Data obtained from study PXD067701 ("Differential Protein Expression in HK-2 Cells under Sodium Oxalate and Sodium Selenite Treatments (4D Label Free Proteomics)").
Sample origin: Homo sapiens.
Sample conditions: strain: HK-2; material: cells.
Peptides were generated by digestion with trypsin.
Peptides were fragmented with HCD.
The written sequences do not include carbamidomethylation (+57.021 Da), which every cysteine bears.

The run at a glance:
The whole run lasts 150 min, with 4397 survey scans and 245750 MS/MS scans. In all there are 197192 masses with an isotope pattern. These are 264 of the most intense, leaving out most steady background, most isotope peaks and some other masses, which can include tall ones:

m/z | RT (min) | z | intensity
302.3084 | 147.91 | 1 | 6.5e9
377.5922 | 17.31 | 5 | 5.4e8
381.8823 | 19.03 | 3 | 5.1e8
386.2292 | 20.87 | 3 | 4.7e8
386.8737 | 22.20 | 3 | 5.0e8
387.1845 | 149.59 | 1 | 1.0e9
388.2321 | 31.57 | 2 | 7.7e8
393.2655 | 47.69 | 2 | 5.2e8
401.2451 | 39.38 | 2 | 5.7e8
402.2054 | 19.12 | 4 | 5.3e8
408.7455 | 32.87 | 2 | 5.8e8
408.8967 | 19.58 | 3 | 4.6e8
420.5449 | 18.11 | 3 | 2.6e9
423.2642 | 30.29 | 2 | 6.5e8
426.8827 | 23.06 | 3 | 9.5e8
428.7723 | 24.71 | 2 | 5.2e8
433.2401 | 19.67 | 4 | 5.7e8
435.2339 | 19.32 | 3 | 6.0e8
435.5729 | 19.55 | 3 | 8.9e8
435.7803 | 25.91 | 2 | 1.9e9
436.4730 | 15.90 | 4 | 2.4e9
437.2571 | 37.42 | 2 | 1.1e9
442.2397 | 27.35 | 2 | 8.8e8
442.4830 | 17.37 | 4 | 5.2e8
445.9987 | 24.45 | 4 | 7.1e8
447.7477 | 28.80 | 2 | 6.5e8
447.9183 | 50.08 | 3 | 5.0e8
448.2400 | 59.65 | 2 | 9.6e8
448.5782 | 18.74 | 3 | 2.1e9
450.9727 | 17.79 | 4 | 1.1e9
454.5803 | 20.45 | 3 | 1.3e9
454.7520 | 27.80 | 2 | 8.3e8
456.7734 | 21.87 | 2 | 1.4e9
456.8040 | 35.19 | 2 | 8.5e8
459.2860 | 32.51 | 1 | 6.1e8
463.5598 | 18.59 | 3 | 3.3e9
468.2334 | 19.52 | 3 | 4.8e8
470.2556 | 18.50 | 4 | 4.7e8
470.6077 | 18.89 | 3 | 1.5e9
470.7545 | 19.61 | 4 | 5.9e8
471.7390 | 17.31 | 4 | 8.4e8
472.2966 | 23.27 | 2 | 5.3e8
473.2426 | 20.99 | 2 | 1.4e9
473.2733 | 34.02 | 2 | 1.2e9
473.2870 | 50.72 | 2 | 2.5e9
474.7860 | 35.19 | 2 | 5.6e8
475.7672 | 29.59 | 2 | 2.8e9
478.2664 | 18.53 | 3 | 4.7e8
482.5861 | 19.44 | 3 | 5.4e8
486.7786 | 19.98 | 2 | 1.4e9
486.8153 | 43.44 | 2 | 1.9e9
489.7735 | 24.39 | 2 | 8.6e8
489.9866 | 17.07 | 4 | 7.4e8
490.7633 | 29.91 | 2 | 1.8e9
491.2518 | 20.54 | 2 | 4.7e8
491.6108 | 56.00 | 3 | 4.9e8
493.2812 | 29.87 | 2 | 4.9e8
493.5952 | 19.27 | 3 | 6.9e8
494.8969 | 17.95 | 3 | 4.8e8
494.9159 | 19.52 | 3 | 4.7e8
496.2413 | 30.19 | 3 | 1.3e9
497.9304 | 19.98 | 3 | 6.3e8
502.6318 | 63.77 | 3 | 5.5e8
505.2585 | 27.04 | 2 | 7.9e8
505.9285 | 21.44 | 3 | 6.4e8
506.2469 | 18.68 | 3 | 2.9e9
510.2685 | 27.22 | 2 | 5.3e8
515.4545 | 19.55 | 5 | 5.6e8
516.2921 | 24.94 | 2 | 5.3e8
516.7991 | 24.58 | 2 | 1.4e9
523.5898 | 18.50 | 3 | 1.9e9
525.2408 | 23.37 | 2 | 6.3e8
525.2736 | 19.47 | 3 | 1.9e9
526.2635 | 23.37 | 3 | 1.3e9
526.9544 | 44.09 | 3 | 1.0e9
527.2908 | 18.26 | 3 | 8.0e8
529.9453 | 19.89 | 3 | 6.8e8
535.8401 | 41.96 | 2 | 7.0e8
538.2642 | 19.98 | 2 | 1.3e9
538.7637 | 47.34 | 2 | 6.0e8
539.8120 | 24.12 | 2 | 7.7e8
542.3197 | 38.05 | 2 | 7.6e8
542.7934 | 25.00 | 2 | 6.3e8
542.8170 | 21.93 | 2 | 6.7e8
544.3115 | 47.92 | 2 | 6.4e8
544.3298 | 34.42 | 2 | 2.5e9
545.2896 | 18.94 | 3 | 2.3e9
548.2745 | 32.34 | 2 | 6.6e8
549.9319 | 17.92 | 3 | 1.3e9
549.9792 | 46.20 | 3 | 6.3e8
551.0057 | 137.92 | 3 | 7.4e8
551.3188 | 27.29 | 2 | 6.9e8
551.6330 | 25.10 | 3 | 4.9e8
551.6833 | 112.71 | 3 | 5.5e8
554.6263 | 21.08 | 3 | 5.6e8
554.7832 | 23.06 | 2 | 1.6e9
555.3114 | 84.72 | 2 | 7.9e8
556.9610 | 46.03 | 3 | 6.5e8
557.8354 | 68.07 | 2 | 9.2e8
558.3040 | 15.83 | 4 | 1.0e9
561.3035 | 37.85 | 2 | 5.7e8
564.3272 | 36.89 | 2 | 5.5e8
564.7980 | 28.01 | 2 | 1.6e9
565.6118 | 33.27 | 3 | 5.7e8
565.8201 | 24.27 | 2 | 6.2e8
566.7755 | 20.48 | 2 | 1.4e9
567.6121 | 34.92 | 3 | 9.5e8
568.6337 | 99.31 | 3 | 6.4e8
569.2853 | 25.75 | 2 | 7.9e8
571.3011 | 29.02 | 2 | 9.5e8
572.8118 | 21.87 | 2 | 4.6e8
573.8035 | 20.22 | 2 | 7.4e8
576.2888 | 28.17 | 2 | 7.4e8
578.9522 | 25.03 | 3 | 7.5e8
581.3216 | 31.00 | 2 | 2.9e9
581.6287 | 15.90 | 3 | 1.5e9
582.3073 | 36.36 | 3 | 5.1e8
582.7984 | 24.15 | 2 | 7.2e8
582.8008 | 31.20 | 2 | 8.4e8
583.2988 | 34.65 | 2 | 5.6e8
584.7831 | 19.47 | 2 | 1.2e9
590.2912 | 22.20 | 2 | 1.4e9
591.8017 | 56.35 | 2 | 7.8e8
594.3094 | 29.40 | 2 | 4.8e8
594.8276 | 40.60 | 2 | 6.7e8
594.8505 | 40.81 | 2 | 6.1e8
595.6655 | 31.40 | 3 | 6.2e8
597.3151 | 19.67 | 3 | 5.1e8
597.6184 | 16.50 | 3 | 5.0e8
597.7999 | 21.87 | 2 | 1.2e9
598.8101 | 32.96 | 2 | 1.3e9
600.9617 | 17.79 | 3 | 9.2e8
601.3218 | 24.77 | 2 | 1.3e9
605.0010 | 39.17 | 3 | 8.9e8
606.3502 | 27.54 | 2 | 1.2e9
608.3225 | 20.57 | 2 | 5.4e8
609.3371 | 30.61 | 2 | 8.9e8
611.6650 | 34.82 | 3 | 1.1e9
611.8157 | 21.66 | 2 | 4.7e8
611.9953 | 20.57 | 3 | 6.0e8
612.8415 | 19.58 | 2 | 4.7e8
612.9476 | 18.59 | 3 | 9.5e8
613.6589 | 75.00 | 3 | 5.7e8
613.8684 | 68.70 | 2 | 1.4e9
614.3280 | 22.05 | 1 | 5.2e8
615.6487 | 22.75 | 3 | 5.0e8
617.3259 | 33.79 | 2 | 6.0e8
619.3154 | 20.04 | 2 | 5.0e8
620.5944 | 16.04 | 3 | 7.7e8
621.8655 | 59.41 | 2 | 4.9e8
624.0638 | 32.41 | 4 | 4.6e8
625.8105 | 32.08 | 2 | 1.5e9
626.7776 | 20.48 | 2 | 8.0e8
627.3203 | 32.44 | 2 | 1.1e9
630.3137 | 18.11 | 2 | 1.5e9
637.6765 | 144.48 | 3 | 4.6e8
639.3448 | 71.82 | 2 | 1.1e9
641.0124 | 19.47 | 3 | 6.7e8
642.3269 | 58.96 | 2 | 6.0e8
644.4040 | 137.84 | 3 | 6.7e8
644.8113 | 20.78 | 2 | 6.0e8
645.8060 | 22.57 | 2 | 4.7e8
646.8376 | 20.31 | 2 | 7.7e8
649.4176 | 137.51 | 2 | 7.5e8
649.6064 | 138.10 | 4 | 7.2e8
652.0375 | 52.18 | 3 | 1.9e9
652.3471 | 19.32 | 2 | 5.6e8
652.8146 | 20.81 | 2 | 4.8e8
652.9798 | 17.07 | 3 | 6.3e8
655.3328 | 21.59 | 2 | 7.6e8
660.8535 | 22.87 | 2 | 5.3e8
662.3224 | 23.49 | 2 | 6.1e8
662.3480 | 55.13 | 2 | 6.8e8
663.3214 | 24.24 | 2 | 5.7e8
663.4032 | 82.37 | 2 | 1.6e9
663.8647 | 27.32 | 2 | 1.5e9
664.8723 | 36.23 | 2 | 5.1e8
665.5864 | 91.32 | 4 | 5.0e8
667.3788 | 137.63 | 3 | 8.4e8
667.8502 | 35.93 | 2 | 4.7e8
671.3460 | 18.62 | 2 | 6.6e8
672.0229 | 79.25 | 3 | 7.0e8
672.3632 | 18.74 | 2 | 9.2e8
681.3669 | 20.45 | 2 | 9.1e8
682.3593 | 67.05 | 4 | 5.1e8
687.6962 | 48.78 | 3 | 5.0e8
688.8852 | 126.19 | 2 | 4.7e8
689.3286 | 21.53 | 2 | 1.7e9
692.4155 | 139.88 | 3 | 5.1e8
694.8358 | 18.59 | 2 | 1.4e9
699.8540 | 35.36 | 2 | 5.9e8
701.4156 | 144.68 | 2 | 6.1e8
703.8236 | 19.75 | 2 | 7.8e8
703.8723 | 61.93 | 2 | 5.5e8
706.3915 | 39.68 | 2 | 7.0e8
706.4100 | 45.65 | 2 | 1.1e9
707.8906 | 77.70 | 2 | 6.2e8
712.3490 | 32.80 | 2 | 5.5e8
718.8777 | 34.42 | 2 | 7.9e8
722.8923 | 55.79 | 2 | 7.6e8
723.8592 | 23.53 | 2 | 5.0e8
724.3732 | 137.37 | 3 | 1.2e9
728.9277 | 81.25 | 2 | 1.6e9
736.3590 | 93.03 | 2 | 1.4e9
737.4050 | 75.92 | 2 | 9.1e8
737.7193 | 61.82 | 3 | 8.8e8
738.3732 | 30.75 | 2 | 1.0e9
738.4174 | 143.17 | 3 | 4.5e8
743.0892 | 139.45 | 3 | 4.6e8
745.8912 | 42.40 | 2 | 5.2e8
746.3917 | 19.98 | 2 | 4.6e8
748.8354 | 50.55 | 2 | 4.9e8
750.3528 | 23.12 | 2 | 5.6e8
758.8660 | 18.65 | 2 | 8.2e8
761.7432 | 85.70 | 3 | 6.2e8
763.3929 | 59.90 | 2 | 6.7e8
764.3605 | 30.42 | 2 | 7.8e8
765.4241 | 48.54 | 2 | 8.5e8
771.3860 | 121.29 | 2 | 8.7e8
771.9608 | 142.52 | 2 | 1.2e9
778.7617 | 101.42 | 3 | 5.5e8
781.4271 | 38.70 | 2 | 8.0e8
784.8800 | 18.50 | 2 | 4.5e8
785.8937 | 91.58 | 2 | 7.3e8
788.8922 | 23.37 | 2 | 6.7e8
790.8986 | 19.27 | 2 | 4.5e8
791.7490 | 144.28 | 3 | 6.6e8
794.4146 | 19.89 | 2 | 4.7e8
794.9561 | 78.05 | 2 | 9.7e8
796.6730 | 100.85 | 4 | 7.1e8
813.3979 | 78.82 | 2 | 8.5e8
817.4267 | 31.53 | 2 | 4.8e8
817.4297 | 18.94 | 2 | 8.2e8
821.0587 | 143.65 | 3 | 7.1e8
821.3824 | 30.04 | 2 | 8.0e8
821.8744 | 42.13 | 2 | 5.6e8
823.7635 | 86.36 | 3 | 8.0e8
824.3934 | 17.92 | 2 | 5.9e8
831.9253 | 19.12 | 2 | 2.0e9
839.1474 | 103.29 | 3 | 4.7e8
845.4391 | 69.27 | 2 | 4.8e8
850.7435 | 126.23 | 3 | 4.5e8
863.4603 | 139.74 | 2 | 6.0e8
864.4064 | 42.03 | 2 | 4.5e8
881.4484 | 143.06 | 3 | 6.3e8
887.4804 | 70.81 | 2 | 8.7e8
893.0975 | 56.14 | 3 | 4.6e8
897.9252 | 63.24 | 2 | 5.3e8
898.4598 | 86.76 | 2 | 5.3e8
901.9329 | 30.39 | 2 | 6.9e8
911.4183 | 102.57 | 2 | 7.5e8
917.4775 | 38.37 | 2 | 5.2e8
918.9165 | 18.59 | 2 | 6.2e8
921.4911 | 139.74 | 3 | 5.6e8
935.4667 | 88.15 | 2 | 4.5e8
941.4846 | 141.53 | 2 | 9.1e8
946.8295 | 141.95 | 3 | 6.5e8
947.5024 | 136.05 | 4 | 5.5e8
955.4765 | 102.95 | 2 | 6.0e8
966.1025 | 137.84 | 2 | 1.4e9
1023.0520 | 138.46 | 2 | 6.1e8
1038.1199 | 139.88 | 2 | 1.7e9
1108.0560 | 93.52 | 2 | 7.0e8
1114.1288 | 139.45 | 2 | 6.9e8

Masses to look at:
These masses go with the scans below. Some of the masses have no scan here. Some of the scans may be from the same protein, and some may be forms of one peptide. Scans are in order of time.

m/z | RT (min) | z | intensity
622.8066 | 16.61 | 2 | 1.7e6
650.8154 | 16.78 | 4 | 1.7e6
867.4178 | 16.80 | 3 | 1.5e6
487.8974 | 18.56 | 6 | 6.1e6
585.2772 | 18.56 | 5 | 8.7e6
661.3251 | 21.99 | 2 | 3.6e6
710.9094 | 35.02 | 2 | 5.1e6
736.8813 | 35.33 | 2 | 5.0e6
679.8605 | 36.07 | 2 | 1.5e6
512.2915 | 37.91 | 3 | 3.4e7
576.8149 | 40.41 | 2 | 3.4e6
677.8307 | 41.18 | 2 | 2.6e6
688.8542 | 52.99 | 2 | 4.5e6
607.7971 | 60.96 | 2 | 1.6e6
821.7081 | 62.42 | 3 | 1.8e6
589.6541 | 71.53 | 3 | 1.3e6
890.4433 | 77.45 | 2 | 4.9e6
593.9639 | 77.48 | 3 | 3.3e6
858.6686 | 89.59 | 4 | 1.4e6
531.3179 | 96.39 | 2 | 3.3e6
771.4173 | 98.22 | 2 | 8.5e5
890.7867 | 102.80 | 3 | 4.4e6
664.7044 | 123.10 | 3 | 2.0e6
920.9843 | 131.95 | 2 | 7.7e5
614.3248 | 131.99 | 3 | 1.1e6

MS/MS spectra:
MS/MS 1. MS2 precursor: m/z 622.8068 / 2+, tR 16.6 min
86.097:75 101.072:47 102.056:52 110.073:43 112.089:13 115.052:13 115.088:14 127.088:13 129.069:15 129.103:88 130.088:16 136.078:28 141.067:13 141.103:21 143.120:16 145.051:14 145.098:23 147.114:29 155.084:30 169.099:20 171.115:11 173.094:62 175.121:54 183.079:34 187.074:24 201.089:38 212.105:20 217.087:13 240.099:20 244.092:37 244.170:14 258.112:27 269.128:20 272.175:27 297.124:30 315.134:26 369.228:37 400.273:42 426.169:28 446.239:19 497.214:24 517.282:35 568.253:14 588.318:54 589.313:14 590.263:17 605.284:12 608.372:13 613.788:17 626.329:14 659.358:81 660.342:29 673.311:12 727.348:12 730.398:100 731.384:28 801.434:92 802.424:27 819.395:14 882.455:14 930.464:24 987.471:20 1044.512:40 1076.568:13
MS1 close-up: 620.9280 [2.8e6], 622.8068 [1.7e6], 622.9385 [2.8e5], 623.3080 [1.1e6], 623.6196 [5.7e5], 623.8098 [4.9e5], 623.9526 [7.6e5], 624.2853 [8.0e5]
ID: EAGGEAAAAAAAER
Confidence in the match: confident
Protein: AT-rich interactive domain-containing protein 1A (ARID1A, O14497)
Assigned peaks: 175.121 [y(1)] | 446.239 [y(4)] | 517.282 [y(5)] | 588.318 [y(6)] | 659.358 [y(7)] | 730.398 [y(8)] | 801.434 [y(9)] | 930.464 [y(10)] | 1044.512 [y(12)] | 201.089 [b(2)] | 258.112 [b(3)] | 315.134 [b(4)] | 183.079 [b(2)-H2O] | 240.099 [b(3)-H2O] | 297.124 [b(4)-H2O] | 426.169 [b(5)-H2O] | 497.214 [b(6)-H2O] | 568.253 [b(7)-H2O] | 102.056 [a(1)] | 173.094 [a(2)] | 613.788 [parent-H2O++] | 115.052 [int GG] | 187.074 [int GE] | 112.089 [imm R-NH3]

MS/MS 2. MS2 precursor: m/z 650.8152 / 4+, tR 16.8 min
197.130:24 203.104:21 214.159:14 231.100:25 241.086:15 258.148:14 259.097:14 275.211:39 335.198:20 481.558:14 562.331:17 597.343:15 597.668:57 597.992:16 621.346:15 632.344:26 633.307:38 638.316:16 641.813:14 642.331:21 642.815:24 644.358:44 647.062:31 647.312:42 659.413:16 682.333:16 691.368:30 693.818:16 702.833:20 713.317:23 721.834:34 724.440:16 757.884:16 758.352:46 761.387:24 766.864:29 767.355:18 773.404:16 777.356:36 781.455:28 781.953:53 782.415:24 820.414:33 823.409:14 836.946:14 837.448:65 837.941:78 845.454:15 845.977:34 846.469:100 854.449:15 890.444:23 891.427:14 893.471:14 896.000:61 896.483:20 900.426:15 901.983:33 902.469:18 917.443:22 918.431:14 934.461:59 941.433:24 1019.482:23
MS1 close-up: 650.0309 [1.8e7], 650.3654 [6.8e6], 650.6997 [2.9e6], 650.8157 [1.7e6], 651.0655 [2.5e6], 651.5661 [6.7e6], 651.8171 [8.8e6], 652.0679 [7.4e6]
ID: TEENKIQHNGNCQLNEENLSTK
Confidence in the match: fairly confident
Protein: Isoform 2 of Splicing regulatory glutamine/lysine-rich protein 1 (SREK1, Q8WXA9-2) (or a close relative)
Assigned peaks: 335.198 [y(3)] | 562.331 [y(5)] | 691.368 [y(6)] | 820.414 [y(7)] | 934.461 [y(8)] | 231.100 [b(2)] | 633.307 [b(11)++] | 713.317 [b(12)++] | 777.356 [b(13)++] | 917.443 [y(8)-NH3] | 203.104 [a(2)]

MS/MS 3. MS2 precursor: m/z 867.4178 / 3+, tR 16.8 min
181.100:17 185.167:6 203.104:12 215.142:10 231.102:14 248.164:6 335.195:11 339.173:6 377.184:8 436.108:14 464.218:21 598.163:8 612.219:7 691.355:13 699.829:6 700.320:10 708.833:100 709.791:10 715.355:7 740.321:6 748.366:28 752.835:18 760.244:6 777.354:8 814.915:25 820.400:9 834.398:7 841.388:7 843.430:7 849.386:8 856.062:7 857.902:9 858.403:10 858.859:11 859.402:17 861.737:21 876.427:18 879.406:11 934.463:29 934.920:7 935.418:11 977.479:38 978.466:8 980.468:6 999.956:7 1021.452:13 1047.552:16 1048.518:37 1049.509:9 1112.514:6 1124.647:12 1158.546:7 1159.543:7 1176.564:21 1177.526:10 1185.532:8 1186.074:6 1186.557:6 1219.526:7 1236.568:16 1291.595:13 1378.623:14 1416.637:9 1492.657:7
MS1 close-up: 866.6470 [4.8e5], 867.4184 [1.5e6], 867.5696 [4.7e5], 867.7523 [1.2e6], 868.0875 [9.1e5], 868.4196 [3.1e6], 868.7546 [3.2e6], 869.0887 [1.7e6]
Same neutral mass as scan 2, at another charge and at about the same time. The peaks in common include that scan's b(2), b(13)++, y(3), y(6), y(7) and y(8).
ID: TEENKIQHNGNCQLNEENLSTK
Confidence in the match: confident
Protein: Isoform 2 of Splicing regulatory glutamine/lysine-rich protein 1 (SREK1, Q8WXA9-2) (or a close relative)
Assigned peaks: 248.164 [y(2)] | 335.195 [y(3)] | 691.355 [y(6)] | 820.400 [y(7)] | 934.463 [y(8)] | 1047.552 [y(9)] | 879.406 [y(15)++] | 999.956 [y(17)++] | 231.102 [b(2)] | 715.355 [b(6)] | 843.430 [b(7)] | 980.468 [b(8)] | 777.354 [b(13)++] | 1158.546 [y(10)-NH3] | 934.920 [y(16)-NH3++] | 1112.514 [y(19)-NH3++] | 1176.564 [y(20)-H2O++] | 203.104 [a(2)] | 861.737 [parent-NH3+++] | 935.418 [y(16)-NH3++ M+1] | 1159.543 [y(10)-NH3 M+1]

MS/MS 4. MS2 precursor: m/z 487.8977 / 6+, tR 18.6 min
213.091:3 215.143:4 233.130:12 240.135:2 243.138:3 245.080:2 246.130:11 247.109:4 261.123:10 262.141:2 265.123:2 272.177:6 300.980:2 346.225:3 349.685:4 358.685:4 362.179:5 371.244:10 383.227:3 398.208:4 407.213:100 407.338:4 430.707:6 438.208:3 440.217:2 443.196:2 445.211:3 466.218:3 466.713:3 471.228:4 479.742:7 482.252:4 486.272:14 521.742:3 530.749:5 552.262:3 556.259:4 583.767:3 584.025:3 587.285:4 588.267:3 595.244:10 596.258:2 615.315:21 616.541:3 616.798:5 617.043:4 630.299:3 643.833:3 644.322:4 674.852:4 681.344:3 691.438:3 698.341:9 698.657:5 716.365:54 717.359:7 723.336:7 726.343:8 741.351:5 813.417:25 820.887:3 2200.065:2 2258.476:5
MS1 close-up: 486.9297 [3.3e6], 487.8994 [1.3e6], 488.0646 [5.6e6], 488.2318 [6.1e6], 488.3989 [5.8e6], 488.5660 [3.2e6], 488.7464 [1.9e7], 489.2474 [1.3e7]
ID: DACIIEKGEEHCGHLIEAHKECMR
Confidence in the match: fairly confident
Protein: Cytochrome c oxidase copper chaperone (COX17, Q14061)
Assigned peaks: 595.244 [y(4)] | 723.336 [y(5)] | 362.179 [y(5)++] | 430.707 [y(6)++] | 466.218 [y(7)++] | 530.749 [y(8)++] | 587.285 [y(9)++] | 643.833 [y(10)++] | 820.887 [y(13)++] | 521.742 [y(8)-H2O++]

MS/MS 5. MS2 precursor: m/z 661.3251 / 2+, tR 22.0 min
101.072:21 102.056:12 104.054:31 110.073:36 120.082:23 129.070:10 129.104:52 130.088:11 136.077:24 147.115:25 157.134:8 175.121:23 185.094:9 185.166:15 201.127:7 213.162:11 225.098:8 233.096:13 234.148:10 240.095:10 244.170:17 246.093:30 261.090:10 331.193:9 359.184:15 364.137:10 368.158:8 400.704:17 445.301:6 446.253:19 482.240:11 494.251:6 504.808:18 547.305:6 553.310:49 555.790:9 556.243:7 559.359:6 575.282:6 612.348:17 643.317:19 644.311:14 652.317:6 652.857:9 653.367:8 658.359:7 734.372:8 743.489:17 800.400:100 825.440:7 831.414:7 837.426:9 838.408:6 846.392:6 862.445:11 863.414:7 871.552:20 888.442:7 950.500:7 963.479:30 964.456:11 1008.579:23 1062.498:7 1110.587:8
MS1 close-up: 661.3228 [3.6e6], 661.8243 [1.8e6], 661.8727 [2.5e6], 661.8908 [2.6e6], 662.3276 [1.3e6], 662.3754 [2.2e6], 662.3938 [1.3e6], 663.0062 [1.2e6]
ID: GGMLYPQESPSR
Confidence in the match: leaning
Protein: Beta-glucuronidase (GUSB, P08236), if the peptide is right
Assigned peaks: 175.121 [y(1)] | 575.282 [y(5)] | 800.400 [y(7)] | 400.704 [y(7)++] | 482.240 [y(8)++] | 246.093 [b(3)] | 652.317 [parent-H2O++] | 101.072 [imm Q] | 102.056 [imm E] | 104.054 [imm M] | 136.077 [imm Y]

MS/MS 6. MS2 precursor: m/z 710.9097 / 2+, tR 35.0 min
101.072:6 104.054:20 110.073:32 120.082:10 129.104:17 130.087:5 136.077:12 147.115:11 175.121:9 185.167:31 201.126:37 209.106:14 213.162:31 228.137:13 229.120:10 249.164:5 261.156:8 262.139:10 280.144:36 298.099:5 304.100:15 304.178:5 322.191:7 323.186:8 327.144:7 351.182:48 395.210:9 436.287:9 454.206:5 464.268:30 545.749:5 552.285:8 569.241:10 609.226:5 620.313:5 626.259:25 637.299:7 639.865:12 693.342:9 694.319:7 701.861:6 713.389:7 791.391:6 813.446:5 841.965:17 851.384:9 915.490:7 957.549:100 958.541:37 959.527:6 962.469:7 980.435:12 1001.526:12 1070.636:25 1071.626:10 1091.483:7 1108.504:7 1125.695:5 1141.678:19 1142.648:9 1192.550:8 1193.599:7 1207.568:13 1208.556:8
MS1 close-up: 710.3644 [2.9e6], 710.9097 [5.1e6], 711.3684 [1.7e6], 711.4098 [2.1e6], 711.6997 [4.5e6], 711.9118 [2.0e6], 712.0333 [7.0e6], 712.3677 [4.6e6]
ID: AAHALPTTLGALER
Confidence in the match: fairly confident
Protein: Procollagen galactosyltransferase 1 (COLGALT1, Q8NBJ5)
Assigned peaks: 175.121 [y(1)] | 957.549 [y(9)] | 1070.636 [y(10)] | 1141.678 [y(11)] | 639.865 [y(12)++] | 280.144 [b(3)] | 351.182 [b(4)] | 464.268 [b(5)] | 323.186 [a(4)] | 322.191 [int HAL] | 110.073 [imm H]

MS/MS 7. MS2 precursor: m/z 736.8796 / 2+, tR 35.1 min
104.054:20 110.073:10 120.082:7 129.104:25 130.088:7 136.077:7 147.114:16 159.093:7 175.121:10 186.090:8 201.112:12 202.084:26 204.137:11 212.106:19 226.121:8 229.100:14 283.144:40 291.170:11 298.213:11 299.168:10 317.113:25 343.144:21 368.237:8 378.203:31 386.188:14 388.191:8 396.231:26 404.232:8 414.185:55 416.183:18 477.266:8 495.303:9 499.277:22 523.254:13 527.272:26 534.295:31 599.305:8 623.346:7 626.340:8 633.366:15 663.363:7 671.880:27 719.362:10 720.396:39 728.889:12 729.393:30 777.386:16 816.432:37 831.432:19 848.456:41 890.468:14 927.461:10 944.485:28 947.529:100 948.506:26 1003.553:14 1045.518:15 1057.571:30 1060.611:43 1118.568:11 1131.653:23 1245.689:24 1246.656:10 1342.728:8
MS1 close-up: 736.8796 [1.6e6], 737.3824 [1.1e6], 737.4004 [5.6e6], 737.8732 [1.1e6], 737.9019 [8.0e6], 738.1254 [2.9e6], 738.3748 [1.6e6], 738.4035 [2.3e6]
ID: NSDVLQSPLDSAAR
Confidence in the match: confident
Protein: Procollagen galactosyltransferase 1 (COLGALT1, Q8NBJ5)
Assigned peaks: 175.121 [y(1)] | 404.232 [y(4)] | 729.393 [y(7)] | 816.432 [y(8)] | 944.485 [y(9)] | 1057.571 [y(10)] | 202.084 [b(2)] | 317.113 [b(3)] | 416.183 [b(4)] | 927.461 [y(9)-NH3] | 388.191 [a(4)]

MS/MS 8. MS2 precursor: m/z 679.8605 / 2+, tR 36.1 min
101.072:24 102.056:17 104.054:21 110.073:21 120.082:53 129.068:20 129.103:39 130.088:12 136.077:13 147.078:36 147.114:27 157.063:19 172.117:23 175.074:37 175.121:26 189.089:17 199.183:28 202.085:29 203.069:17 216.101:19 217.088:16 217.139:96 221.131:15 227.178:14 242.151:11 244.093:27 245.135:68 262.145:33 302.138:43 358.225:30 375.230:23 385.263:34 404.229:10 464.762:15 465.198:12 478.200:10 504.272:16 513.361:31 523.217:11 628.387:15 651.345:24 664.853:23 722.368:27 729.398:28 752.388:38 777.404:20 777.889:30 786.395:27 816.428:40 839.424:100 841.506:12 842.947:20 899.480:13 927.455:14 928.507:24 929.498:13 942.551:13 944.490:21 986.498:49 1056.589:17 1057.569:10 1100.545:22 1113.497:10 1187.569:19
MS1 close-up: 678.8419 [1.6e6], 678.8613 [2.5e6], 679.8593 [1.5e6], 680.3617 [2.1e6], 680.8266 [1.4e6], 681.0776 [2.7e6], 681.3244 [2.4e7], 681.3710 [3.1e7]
Relative to scan 7, this peptide measures about 114.04 Da lighter. Recurring here: that scan's y(1), y(4), y(7), y(8), y(9) and y(10). Moved by the same mass: scan 7's b(3) to 203.069 (b(2) here), b(4) to 302.138 (b(3) here).
ID: SDVLQSPLDSAAR
Confidence in the match: fairly confident
Protein: Procollagen galactosyltransferase 1 (COLGALT1, Q8NBJ5)
Assigned peaks: 175.121 [y(1)] | 404.229 [y(4)] | 729.398 [y(7)] | 816.428 [y(8)] | 944.490 [y(9)] | 1057.569 [y(10)] | 203.069 [b(2)] | 302.138 [b(3)] | 927.455 [y(9)-NH3] | 175.074 [a(2)] | 101.072 [imm Q]

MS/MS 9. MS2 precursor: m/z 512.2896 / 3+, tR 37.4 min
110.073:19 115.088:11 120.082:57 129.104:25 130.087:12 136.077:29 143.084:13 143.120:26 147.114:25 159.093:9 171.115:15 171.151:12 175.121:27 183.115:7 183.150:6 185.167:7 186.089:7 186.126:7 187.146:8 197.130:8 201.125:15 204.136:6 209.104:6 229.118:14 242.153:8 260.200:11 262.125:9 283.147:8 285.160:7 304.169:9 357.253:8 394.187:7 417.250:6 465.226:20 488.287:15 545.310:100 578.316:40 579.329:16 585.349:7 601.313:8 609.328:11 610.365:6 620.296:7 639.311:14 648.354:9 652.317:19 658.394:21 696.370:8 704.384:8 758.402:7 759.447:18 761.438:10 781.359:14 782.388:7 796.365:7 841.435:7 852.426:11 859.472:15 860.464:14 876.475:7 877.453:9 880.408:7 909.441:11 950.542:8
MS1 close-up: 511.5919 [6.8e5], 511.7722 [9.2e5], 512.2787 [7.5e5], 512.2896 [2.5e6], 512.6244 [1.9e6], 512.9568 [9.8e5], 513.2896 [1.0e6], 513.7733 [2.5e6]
Compared with scan 6, this peptide measures about 114.04 Da heavier. Shared peaks include scan 6's y(1). Shifted by that mass: scan 6's b(3) to 394.187 (b(4) here), b(4) to 465.226 (b(5) here), b(5) to 578.316 (b(6) here).
ID: NAAHALPTTLGALER
Confidence in the match: confident
Protein: Procollagen galactosyltransferase 1 (COLGALT1, Q8NBJ5)
Assigned peaks: 175.121 [y(1)] | 417.250 [y(3)] | 488.287 [y(4)] | 545.310 [y(5)] | 658.394 [y(6)] | 759.447 [y(7)] | 186.089 [b(2)] | 394.187 [b(4)] | 465.226 [b(5)] | 578.316 [b(6)] | 877.453 [b(9)] | 758.402 [b(8)-H2O] | 242.153 [int LGA] | 110.073 [imm H]

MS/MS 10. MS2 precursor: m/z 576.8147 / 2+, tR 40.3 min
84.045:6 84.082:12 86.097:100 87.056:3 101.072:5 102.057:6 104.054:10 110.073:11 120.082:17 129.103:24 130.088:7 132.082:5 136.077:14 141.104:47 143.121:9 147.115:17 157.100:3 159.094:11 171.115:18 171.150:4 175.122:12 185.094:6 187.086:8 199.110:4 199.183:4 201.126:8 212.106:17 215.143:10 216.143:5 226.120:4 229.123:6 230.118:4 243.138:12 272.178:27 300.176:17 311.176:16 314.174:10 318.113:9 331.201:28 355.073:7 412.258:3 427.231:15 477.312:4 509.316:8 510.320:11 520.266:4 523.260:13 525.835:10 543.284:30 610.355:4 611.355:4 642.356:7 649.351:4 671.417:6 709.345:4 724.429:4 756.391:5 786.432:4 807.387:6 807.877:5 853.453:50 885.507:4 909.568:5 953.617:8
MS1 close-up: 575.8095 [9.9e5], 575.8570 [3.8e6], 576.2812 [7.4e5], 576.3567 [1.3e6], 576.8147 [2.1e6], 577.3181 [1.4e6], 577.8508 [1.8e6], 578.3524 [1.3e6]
ID: IWPNVPDPSK
Confidence in the match: confident
Protein: Interleukin-6 receptor subunit beta (IL6ST, P40189)
Assigned peaks: 147.115 [y(1)] | 331.201 [y(3)] | 543.284 [y(5)] | 642.356 [y(6)] | 756.391 [y(7)] | 853.453 [y(8)] | 427.231 [y(8)++] | 520.266 [y(9)++] | 300.176 [b(2)] | 129.103 [y(1)-H2O] | 130.088 [y(1)-NH3] | 314.174 [y(3)-NH3] | 272.178 [a(2)] | 157.100 [int PS-CO] | 185.094 [int PS] | 212.106 [int PN] | 311.176 [int PNV] | 523.260 [int PNVPD] | 84.082 [imm K-NH3] | 86.097 [imm L/I] | 87.056 [imm N] | 159.094 [imm W]

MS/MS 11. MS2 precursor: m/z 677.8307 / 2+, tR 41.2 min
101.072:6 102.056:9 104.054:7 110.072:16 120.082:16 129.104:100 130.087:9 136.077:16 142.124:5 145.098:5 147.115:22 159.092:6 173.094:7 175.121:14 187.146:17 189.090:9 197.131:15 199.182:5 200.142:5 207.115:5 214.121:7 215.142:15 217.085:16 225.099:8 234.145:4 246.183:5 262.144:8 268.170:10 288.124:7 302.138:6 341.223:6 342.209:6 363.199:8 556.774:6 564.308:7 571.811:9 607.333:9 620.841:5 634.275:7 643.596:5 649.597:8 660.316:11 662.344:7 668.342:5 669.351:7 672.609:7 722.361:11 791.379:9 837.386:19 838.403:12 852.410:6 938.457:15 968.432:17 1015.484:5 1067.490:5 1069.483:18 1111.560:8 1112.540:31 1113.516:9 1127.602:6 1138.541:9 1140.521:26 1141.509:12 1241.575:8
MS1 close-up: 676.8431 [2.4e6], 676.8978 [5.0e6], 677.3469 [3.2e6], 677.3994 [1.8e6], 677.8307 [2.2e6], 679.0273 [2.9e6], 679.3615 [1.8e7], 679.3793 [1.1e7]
ID: ITATMDDMLSTR
Confidence in the match: confident
Protein: AT-rich interactive domain-containing protein 1A (ARID1A, O14497)
Assigned peaks: 175.121 [y(1)] | 607.333 [y(5)] | 722.361 [y(6)] | 837.386 [y(7)] | 968.432 [y(8)] | 1069.483 [y(9)] | 1140.521 [y(10)] | 1241.575 [y(11)] | 215.142 [b(2)] | 197.131 [b(2)-H2O] | 268.170 [b(3)-H2O] | 187.146 [a(2)] | 104.054 [imm M]

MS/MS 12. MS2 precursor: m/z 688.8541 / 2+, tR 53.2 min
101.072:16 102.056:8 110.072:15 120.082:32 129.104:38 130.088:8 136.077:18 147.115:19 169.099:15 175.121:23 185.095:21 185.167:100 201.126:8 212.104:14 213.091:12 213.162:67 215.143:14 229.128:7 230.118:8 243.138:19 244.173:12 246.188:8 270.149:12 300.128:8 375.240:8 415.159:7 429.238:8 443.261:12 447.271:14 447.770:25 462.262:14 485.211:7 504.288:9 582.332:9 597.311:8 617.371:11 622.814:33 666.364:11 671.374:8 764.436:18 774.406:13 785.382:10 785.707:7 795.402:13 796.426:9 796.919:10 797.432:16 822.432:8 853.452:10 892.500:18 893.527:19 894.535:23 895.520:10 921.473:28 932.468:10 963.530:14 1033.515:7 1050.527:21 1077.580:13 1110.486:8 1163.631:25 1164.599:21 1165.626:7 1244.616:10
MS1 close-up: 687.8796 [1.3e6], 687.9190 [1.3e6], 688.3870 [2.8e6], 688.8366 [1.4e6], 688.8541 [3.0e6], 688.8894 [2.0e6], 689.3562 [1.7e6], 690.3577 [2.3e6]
ID: DPSNAQFLESIR
Confidence in the match: confident
Protein: NSFL1 cofactor p47 (NSFL1C, Q9UNZ2)
Assigned peaks: 175.121 [y(1)] | 375.240 [y(3)] | 504.288 [y(4)] | 617.371 [y(5)] | 764.436 [y(6)] | 892.500 [y(7)] | 963.530 [y(8)] | 1077.580 [y(9)] | 1164.599 [y(10)] | 213.091 [b(2)] | 300.128 [b(3)] | 485.211 [b(5)] | 622.814 [y(11)-NH3++] | 185.095 [a(2)] | 101.072 [imm Q] | 102.056 [imm E] | 120.082 [imm F]

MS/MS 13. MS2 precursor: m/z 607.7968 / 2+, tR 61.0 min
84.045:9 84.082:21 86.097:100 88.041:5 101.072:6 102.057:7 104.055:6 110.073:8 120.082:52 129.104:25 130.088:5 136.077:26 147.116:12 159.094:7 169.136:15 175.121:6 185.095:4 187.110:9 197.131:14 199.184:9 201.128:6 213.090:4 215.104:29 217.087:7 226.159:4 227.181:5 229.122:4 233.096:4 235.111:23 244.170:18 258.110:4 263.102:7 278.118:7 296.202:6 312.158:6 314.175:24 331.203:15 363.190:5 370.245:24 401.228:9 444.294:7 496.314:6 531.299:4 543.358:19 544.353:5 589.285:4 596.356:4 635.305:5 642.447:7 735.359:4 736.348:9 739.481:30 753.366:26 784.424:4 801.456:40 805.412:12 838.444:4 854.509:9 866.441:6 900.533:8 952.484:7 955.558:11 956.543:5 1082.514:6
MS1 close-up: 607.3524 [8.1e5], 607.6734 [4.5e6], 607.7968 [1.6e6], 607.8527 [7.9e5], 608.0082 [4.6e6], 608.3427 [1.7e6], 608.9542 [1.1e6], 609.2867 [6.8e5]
ID: DFFGLDTNSAK
Confidence in the match: fairly confident
Protein: FMR1-interacting protein NUFIP1 (NUFIP1, Q9UHK0)
Assigned peaks: 635.305 [y(6)] | 805.412 [y(8)] | 952.484 [y(9)] | 263.102 [b(2)] | 129.104 [y(1)-H2O] | 130.088 [y(1)-NH3] | 1082.514 [y(10)-NH3] | 88.041 [a(1)] | 235.111 [a(2)] | 84.082 [imm K-NH3] | 86.097 [imm L/I] | 120.082 [imm F]

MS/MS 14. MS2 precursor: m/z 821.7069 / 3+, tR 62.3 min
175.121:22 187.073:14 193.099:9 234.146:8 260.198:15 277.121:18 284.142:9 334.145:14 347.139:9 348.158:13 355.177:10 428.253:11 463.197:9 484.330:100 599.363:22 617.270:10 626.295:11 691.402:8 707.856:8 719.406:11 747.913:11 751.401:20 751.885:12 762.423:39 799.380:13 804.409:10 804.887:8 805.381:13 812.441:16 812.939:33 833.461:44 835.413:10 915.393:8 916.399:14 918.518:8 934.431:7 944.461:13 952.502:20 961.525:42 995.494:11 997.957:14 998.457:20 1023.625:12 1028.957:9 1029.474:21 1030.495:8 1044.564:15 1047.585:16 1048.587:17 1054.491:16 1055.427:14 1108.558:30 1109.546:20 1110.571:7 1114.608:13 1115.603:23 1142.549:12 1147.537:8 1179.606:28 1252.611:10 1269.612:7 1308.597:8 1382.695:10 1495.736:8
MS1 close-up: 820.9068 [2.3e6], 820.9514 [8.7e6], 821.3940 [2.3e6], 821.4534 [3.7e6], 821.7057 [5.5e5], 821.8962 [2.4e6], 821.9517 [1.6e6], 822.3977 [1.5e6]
ID: GYWSDWSEEASGITYEDRPSK
Confidence in the match: fairly confident
Protein: Interleukin-6 receptor subunit beta (IL6ST, P40189)
Assigned peaks: 234.146 [y(2)] | 995.494 [y(8)] | 1108.558 [y(9)] | 1252.611 [y(11)] | 1028.957 [y(18)++] | 193.099 [a(2)]

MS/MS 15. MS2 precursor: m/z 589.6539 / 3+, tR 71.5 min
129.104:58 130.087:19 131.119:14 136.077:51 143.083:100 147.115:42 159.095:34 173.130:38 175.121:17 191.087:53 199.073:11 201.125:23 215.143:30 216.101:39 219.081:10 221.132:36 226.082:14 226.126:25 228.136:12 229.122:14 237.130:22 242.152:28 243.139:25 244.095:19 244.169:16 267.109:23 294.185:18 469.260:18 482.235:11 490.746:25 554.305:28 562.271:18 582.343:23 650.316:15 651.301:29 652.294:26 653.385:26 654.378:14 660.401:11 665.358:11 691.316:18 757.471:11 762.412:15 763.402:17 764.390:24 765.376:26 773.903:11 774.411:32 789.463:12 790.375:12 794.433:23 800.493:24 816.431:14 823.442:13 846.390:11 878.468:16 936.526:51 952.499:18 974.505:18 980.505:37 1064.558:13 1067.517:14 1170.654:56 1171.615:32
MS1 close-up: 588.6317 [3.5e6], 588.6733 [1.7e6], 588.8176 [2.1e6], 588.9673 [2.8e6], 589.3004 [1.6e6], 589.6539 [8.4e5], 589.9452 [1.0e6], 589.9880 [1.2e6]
ID: NEPQKPVSAYALFFR
Confidence in the match: confident
Protein: TOX high mobility group box family member 4 (TOX4, O94842) (or a close relative)
Assigned peaks: 175.121 [y(1)] | 469.260 [y(3)] | 582.343 [y(4)] | 653.385 [y(5)] | 816.431 [y(6)] | 974.505 [y(8)] | 1170.654 [y(10)] | 762.412 [y(13)++] | 244.095 [b(2)] | 226.082 [b(2)-H2O] | 216.101 [a(2)] | 136.077 [imm Y]

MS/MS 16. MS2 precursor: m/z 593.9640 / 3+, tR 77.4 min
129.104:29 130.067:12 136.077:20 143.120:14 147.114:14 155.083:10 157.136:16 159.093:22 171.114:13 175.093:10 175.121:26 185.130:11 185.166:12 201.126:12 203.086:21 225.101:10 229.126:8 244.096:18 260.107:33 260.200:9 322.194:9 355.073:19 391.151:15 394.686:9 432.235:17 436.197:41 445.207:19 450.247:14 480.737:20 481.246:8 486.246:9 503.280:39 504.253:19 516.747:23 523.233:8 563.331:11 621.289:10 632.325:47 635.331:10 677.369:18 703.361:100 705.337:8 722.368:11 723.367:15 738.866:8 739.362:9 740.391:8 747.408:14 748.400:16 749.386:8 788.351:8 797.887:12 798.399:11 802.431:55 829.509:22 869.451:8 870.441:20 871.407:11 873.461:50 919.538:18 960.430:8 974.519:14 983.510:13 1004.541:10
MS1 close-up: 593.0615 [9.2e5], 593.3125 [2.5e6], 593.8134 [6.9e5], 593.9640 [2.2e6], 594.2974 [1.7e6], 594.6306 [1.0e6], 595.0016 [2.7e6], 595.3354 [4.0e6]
ID: VCMLSNTTAVAEAWAR
Confidence in the match: confident
Protein: Tubulin alpha-1C chain (TUBA1C, Q9BQE3)
Assigned peaks: 175.121 [y(1)] | 432.235 [y(3)] | 503.280 [y(4)] | 632.325 [y(5)] | 703.361 [y(6)] | 802.431 [y(7)] | 873.461 [y(8)] | 974.519 [y(9)] | 260.107 [b(2)] | 391.151 [b(3)] | 486.246 [y(4)-NH3] | 788.351 [b(7)-H2O] | 960.430 [b(9)-H2O] | 159.093 [imm W]

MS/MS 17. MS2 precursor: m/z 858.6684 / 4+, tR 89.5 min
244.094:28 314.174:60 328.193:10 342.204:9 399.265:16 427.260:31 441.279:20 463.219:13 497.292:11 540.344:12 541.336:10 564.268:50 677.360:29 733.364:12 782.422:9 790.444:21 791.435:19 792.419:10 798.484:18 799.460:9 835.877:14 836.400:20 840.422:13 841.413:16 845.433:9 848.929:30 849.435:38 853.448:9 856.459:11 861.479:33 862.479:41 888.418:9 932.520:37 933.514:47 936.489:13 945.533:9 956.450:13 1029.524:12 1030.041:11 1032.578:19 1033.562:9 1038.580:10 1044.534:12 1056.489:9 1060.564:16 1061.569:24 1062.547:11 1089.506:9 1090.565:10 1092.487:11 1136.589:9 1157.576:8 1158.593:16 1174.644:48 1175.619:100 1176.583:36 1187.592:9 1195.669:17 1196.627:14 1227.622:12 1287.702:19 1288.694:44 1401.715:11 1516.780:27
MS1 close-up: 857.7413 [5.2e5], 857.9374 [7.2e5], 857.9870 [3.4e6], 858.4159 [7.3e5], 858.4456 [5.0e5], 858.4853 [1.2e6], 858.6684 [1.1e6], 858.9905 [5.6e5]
ID: DQMYSDGNFTDVSVVEIEANDKKPFPEDLK at M+1
Confidence in the match: tentative
Protein: Interleukin-6 receptor subunit beta (IL6ST, P40189), if the peptide is right
Assigned peaks: 845.433 [y(7)] | 1401.715 [y(12)] | 936.489 [y(16)++] | 1029.524 [y(18)++] | 1136.589 [y(20)++] | 244.094 [b(2)]

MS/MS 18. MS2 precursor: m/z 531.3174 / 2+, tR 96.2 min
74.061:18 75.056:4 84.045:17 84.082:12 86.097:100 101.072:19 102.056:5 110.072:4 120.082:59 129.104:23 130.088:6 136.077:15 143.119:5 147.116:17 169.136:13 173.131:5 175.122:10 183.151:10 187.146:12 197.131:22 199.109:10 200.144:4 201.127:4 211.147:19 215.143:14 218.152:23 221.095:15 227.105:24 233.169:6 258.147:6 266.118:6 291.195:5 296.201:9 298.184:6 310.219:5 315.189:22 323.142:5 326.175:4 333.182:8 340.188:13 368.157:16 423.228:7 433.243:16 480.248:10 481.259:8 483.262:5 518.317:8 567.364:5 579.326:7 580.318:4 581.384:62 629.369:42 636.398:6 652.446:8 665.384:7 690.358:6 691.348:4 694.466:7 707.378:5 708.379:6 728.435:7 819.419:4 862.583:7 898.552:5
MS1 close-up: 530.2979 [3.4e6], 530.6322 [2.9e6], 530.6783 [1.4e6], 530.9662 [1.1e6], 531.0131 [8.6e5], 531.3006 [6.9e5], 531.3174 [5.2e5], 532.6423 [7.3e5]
ID: YGFLPVPLR
Confidence in the match: fairly confident
Protein: Procollagen galactosyltransferase 1 (COLGALT1, Q8NBJ5)
Assigned peaks: 175.122 [y(1)] | 581.384 [y(5)] | 291.195 [y(5)++] | 694.466 [y(6)] | 898.552 [y(8)] | 221.095 [b(2)] | 368.157 [b(3)] | 86.097 [imm L/I] | 120.082 [imm F] | 136.077 [imm Y]

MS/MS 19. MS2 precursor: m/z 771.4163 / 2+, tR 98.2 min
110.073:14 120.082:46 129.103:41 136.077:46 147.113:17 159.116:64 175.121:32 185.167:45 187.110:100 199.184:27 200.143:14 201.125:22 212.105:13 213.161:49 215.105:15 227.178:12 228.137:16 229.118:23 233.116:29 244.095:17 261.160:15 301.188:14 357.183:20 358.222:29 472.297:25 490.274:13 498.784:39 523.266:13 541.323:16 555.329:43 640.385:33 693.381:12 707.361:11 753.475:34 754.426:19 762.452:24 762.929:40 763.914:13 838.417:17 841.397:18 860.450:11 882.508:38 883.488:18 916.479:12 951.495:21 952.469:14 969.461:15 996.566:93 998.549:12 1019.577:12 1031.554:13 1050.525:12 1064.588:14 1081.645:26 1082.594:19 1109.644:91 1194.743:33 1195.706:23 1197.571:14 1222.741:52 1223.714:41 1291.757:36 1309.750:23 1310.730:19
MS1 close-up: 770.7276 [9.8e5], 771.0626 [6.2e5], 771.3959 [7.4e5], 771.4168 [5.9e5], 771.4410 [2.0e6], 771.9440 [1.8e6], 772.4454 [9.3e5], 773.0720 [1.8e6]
ID: AATSFILMTTFPNK
Confidence in the match: leaning
Protein: NSFL1 cofactor p47 (NSFL1C, Q9UNZ2), if the peptide is right
Assigned peaks: 147.113 [y(1)] | 261.160 [y(2)] | 707.361 [y(6)] | 838.417 [y(7)] | 951.495 [y(8)] | 1064.588 [y(9)] | 129.103 [y(1)-H2O] | 120.082 [imm F]

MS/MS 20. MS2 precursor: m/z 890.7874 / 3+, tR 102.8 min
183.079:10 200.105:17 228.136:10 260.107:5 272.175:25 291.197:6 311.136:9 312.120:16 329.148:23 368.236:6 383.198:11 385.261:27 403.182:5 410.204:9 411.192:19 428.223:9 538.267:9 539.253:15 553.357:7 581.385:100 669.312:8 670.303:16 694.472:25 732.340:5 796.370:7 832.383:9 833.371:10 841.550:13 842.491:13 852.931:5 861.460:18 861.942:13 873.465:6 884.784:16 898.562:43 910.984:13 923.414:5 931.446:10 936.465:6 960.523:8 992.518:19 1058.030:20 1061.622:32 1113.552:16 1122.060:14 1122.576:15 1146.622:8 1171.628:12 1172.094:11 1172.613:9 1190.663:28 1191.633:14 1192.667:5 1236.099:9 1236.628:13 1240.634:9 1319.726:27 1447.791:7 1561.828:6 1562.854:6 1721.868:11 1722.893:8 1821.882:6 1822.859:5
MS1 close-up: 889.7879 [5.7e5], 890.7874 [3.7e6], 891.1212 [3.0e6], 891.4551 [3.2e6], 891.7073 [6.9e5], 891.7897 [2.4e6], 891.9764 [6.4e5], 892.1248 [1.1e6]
Relative to scan 18, this peptide measures about 1608.72 Da heavier. Recurring here: that scan's y(5), y(5)++, y(6) and y(8).
ID: QAEVQMYVCNKEEYGFLPVPLR
Confidence in the match: confident
Protein: Procollagen galactosyltransferase 1 (COLGALT1, Q8NBJ5)
Assigned peaks: 385.261 [y(3)] | 581.385 [y(5)] | 291.197 [y(5)++] | 694.472 [y(6)] | 841.550 [y(7)] | 898.562 [y(8)] | 1061.622 [y(9)] | 1190.663 [y(10)] | 1319.726 [y(11)] | 1447.791 [y(12)] | 1561.828 [y(13)] | 1721.868 [y(14)] | 861.460 [y(14)++] | 910.984 [y(15)++] | 992.518 [y(16)++] | 1058.030 [y(17)++] | 1122.060 [y(18)++] | 1236.099 [y(20)++] | 200.105 [b(2)] | 329.148 [b(3)] | 428.223 [b(4)] | 368.236 [y(3)-NH3] | 852.931 [y(14)-NH3++] | 1113.552 [y(18)-NH3++] | 183.079 [b(2)-NH3] | 311.136 [b(3)-H2O] | 312.120 [b(3)-NH3] | 410.204 [b(4)-H2O] | 411.192 [b(4)-NH3] | 538.267 [b(5)-H2O] | 539.253 [b(5)-NH3] | 669.312 [b(6)-H2O] | 670.303 [b(6)-NH3] | 832.383 [b(7)-H2O] | 833.371 [b(7)-NH3] | 931.446 [b(8)-H2O] | 796.370 [b(13)-H2O++] | 884.784 [parent-H2O+++] | 228.136 [int VQ] | 260.107 [int QM] | 403.182 [int CNK]

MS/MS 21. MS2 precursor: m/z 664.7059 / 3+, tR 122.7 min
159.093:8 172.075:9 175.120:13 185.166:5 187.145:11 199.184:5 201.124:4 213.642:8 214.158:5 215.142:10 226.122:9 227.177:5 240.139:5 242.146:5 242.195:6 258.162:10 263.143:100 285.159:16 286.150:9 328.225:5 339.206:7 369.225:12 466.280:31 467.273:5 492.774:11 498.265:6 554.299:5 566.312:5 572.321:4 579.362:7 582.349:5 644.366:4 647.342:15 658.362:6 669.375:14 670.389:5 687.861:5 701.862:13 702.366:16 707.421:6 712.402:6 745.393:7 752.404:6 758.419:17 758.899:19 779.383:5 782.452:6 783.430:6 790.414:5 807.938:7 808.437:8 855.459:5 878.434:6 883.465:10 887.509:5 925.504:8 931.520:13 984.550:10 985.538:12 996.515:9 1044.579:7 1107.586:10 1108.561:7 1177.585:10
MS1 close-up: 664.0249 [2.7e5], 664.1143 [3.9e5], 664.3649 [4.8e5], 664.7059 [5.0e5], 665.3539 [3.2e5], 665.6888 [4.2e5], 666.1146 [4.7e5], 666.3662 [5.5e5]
ID: SVLQAAAAAAAAASMQLPPPR
Confidence in the match: fairly confident
Protein: TOX high mobility group box family member 4 (TOX4, O94842)
Assigned peaks: 175.120 [y(1)] | 369.225 [y(3)] | 466.280 [y(4)] | 579.362 [y(5)] | 707.421 [y(6)] | 996.515 [y(9)] | 712.402 [b(8)] | 783.430 [b(9)] | 925.504 [b(11)]

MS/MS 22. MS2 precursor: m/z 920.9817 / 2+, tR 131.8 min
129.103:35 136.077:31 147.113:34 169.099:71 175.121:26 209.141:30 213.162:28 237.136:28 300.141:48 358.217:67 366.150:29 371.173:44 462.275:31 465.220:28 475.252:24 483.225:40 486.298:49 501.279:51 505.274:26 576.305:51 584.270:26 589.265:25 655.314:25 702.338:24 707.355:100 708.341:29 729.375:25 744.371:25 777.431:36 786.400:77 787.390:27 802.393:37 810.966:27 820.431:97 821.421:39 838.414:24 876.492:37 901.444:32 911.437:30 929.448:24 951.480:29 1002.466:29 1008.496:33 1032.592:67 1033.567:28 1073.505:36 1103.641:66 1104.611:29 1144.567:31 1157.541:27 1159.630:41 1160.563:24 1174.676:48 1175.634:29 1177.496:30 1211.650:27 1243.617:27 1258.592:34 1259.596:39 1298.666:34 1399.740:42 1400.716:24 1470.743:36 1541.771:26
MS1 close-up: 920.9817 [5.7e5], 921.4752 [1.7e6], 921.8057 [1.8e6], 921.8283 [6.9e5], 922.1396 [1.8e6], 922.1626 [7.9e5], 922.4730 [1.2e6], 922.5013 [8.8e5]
ID: PAMAATSFILMTTFPNK
Confidence in the match: confident
Protein: NSFL1 cofactor p47 (NSFL1C, Q9UNZ2)
Assigned peaks: 147.113 [y(1)] | 505.274 [y(4)] | 838.414 [y(7)] | 951.480 [y(8)] | 1211.650 [y(10)] | 1298.666 [y(11)] | 1399.740 [y(12)] | 1470.743 [y(13)] | 169.099 [b(2)] | 300.141 [b(3)] | 371.173 [b(4)] | 129.103 [y(1)-H2O]

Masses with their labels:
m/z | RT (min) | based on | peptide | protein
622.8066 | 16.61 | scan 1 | EAGGEAAAAAAAER | ARID1A
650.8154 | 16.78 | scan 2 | TEENKIQHNGNCQLNEENLSTK | SREK1 (or a close relative)
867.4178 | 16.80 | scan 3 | TEENKIQHNGNCQLNEENLSTK | SREK1 (or a close relative)
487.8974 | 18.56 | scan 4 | DACIIEKGEEHCGHLIEAHKECMR | COX17
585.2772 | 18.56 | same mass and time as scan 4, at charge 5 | DACIIEKGEEHCGHLIEAHKECMR | COX17
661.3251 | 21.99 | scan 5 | GGMLYPQESPSR (uncertain) | GUSB, if the peptide is right
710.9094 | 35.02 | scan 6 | AAHALPTTLGALER | COLGALT1
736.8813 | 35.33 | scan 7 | NSDVLQSPLDSAAR | COLGALT1
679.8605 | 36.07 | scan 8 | SDVLQSPLDSAAR | COLGALT1
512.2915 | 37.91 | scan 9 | NAAHALPTTLGALER | COLGALT1
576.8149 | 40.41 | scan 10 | IWPNVPDPSK | IL6ST
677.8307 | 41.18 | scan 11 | ITATMDDMLSTR | ARID1A
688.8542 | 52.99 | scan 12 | DPSNAQFLESIR | NSFL1C
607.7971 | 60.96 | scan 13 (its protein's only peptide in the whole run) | DFFGLDTNSAK | NUFIP1 (rests on one peptide)
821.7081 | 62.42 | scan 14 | GYWSDWSEEASGITYEDRPSK | IL6ST
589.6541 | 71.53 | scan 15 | NEPQKPVSAYALFFR | TOX4 (or a close relative)
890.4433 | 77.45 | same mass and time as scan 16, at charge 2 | VCMLSNTTAVAEAWAR | TUBA1C
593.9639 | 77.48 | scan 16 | VCMLSNTTAVAEAWAR | TUBA1C
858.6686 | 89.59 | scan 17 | DQMYSDGNFTDVSVVEIEANDKKPFPEDLK at M+1 (uncertain) | IL6ST, if the peptide is right
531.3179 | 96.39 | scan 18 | YGFLPVPLR | COLGALT1
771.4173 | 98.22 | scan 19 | AATSFILMTTFPNK (uncertain) | NSFL1C, if the peptide is right
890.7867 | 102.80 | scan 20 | QAEVQMYVCNKEEYGFLPVPLR | COLGALT1
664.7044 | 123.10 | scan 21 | SVLQAAAAAAAAASMQLPPPR | TOX4
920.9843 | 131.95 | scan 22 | PAMAATSFILMTTFPNK | NSFL1C
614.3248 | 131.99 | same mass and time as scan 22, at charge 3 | PAMAATSFILMTTFPNK | NSFL1C

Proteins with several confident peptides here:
- Scans 1 and 11: 2 peptides of AT-rich interactive domain-containing protein 1A (ARID1A, O14497). These scans cover residues 34-47 and 1907-1918 of its 2285 residues.
- Scans 6, 7, 8, 9, 18 and 20: 6 peptides of Procollagen galactosyltransferase 1 (COLGALT1, Q8NBJ5). These scans cover residues 62-76, 275-296 and 606-619 of its 622 residues.
- Scans 10 and 14: 2 peptides of Interleukin-6 receptor subunit beta (IL6ST, P40189). These scans cover residues 308-328 and 651-660 of its 918 residues. Scan 17 may belong here too.
- Scans 12 and 22: 2 peptides of NSFL1 cofactor p47 (NSFL1C, Q9UNZ2). These scans cover residues 203-214 and 330-346 of its 370 residues. Scan 19 may belong here too.
- Scans 15 and 21: 2 peptides of TOX high mobility group box family member 4 (TOX4, O94842). These scans cover residues 221-235 and 422-442 of its 621 residues. 1 of the peptides could also come from a close relative.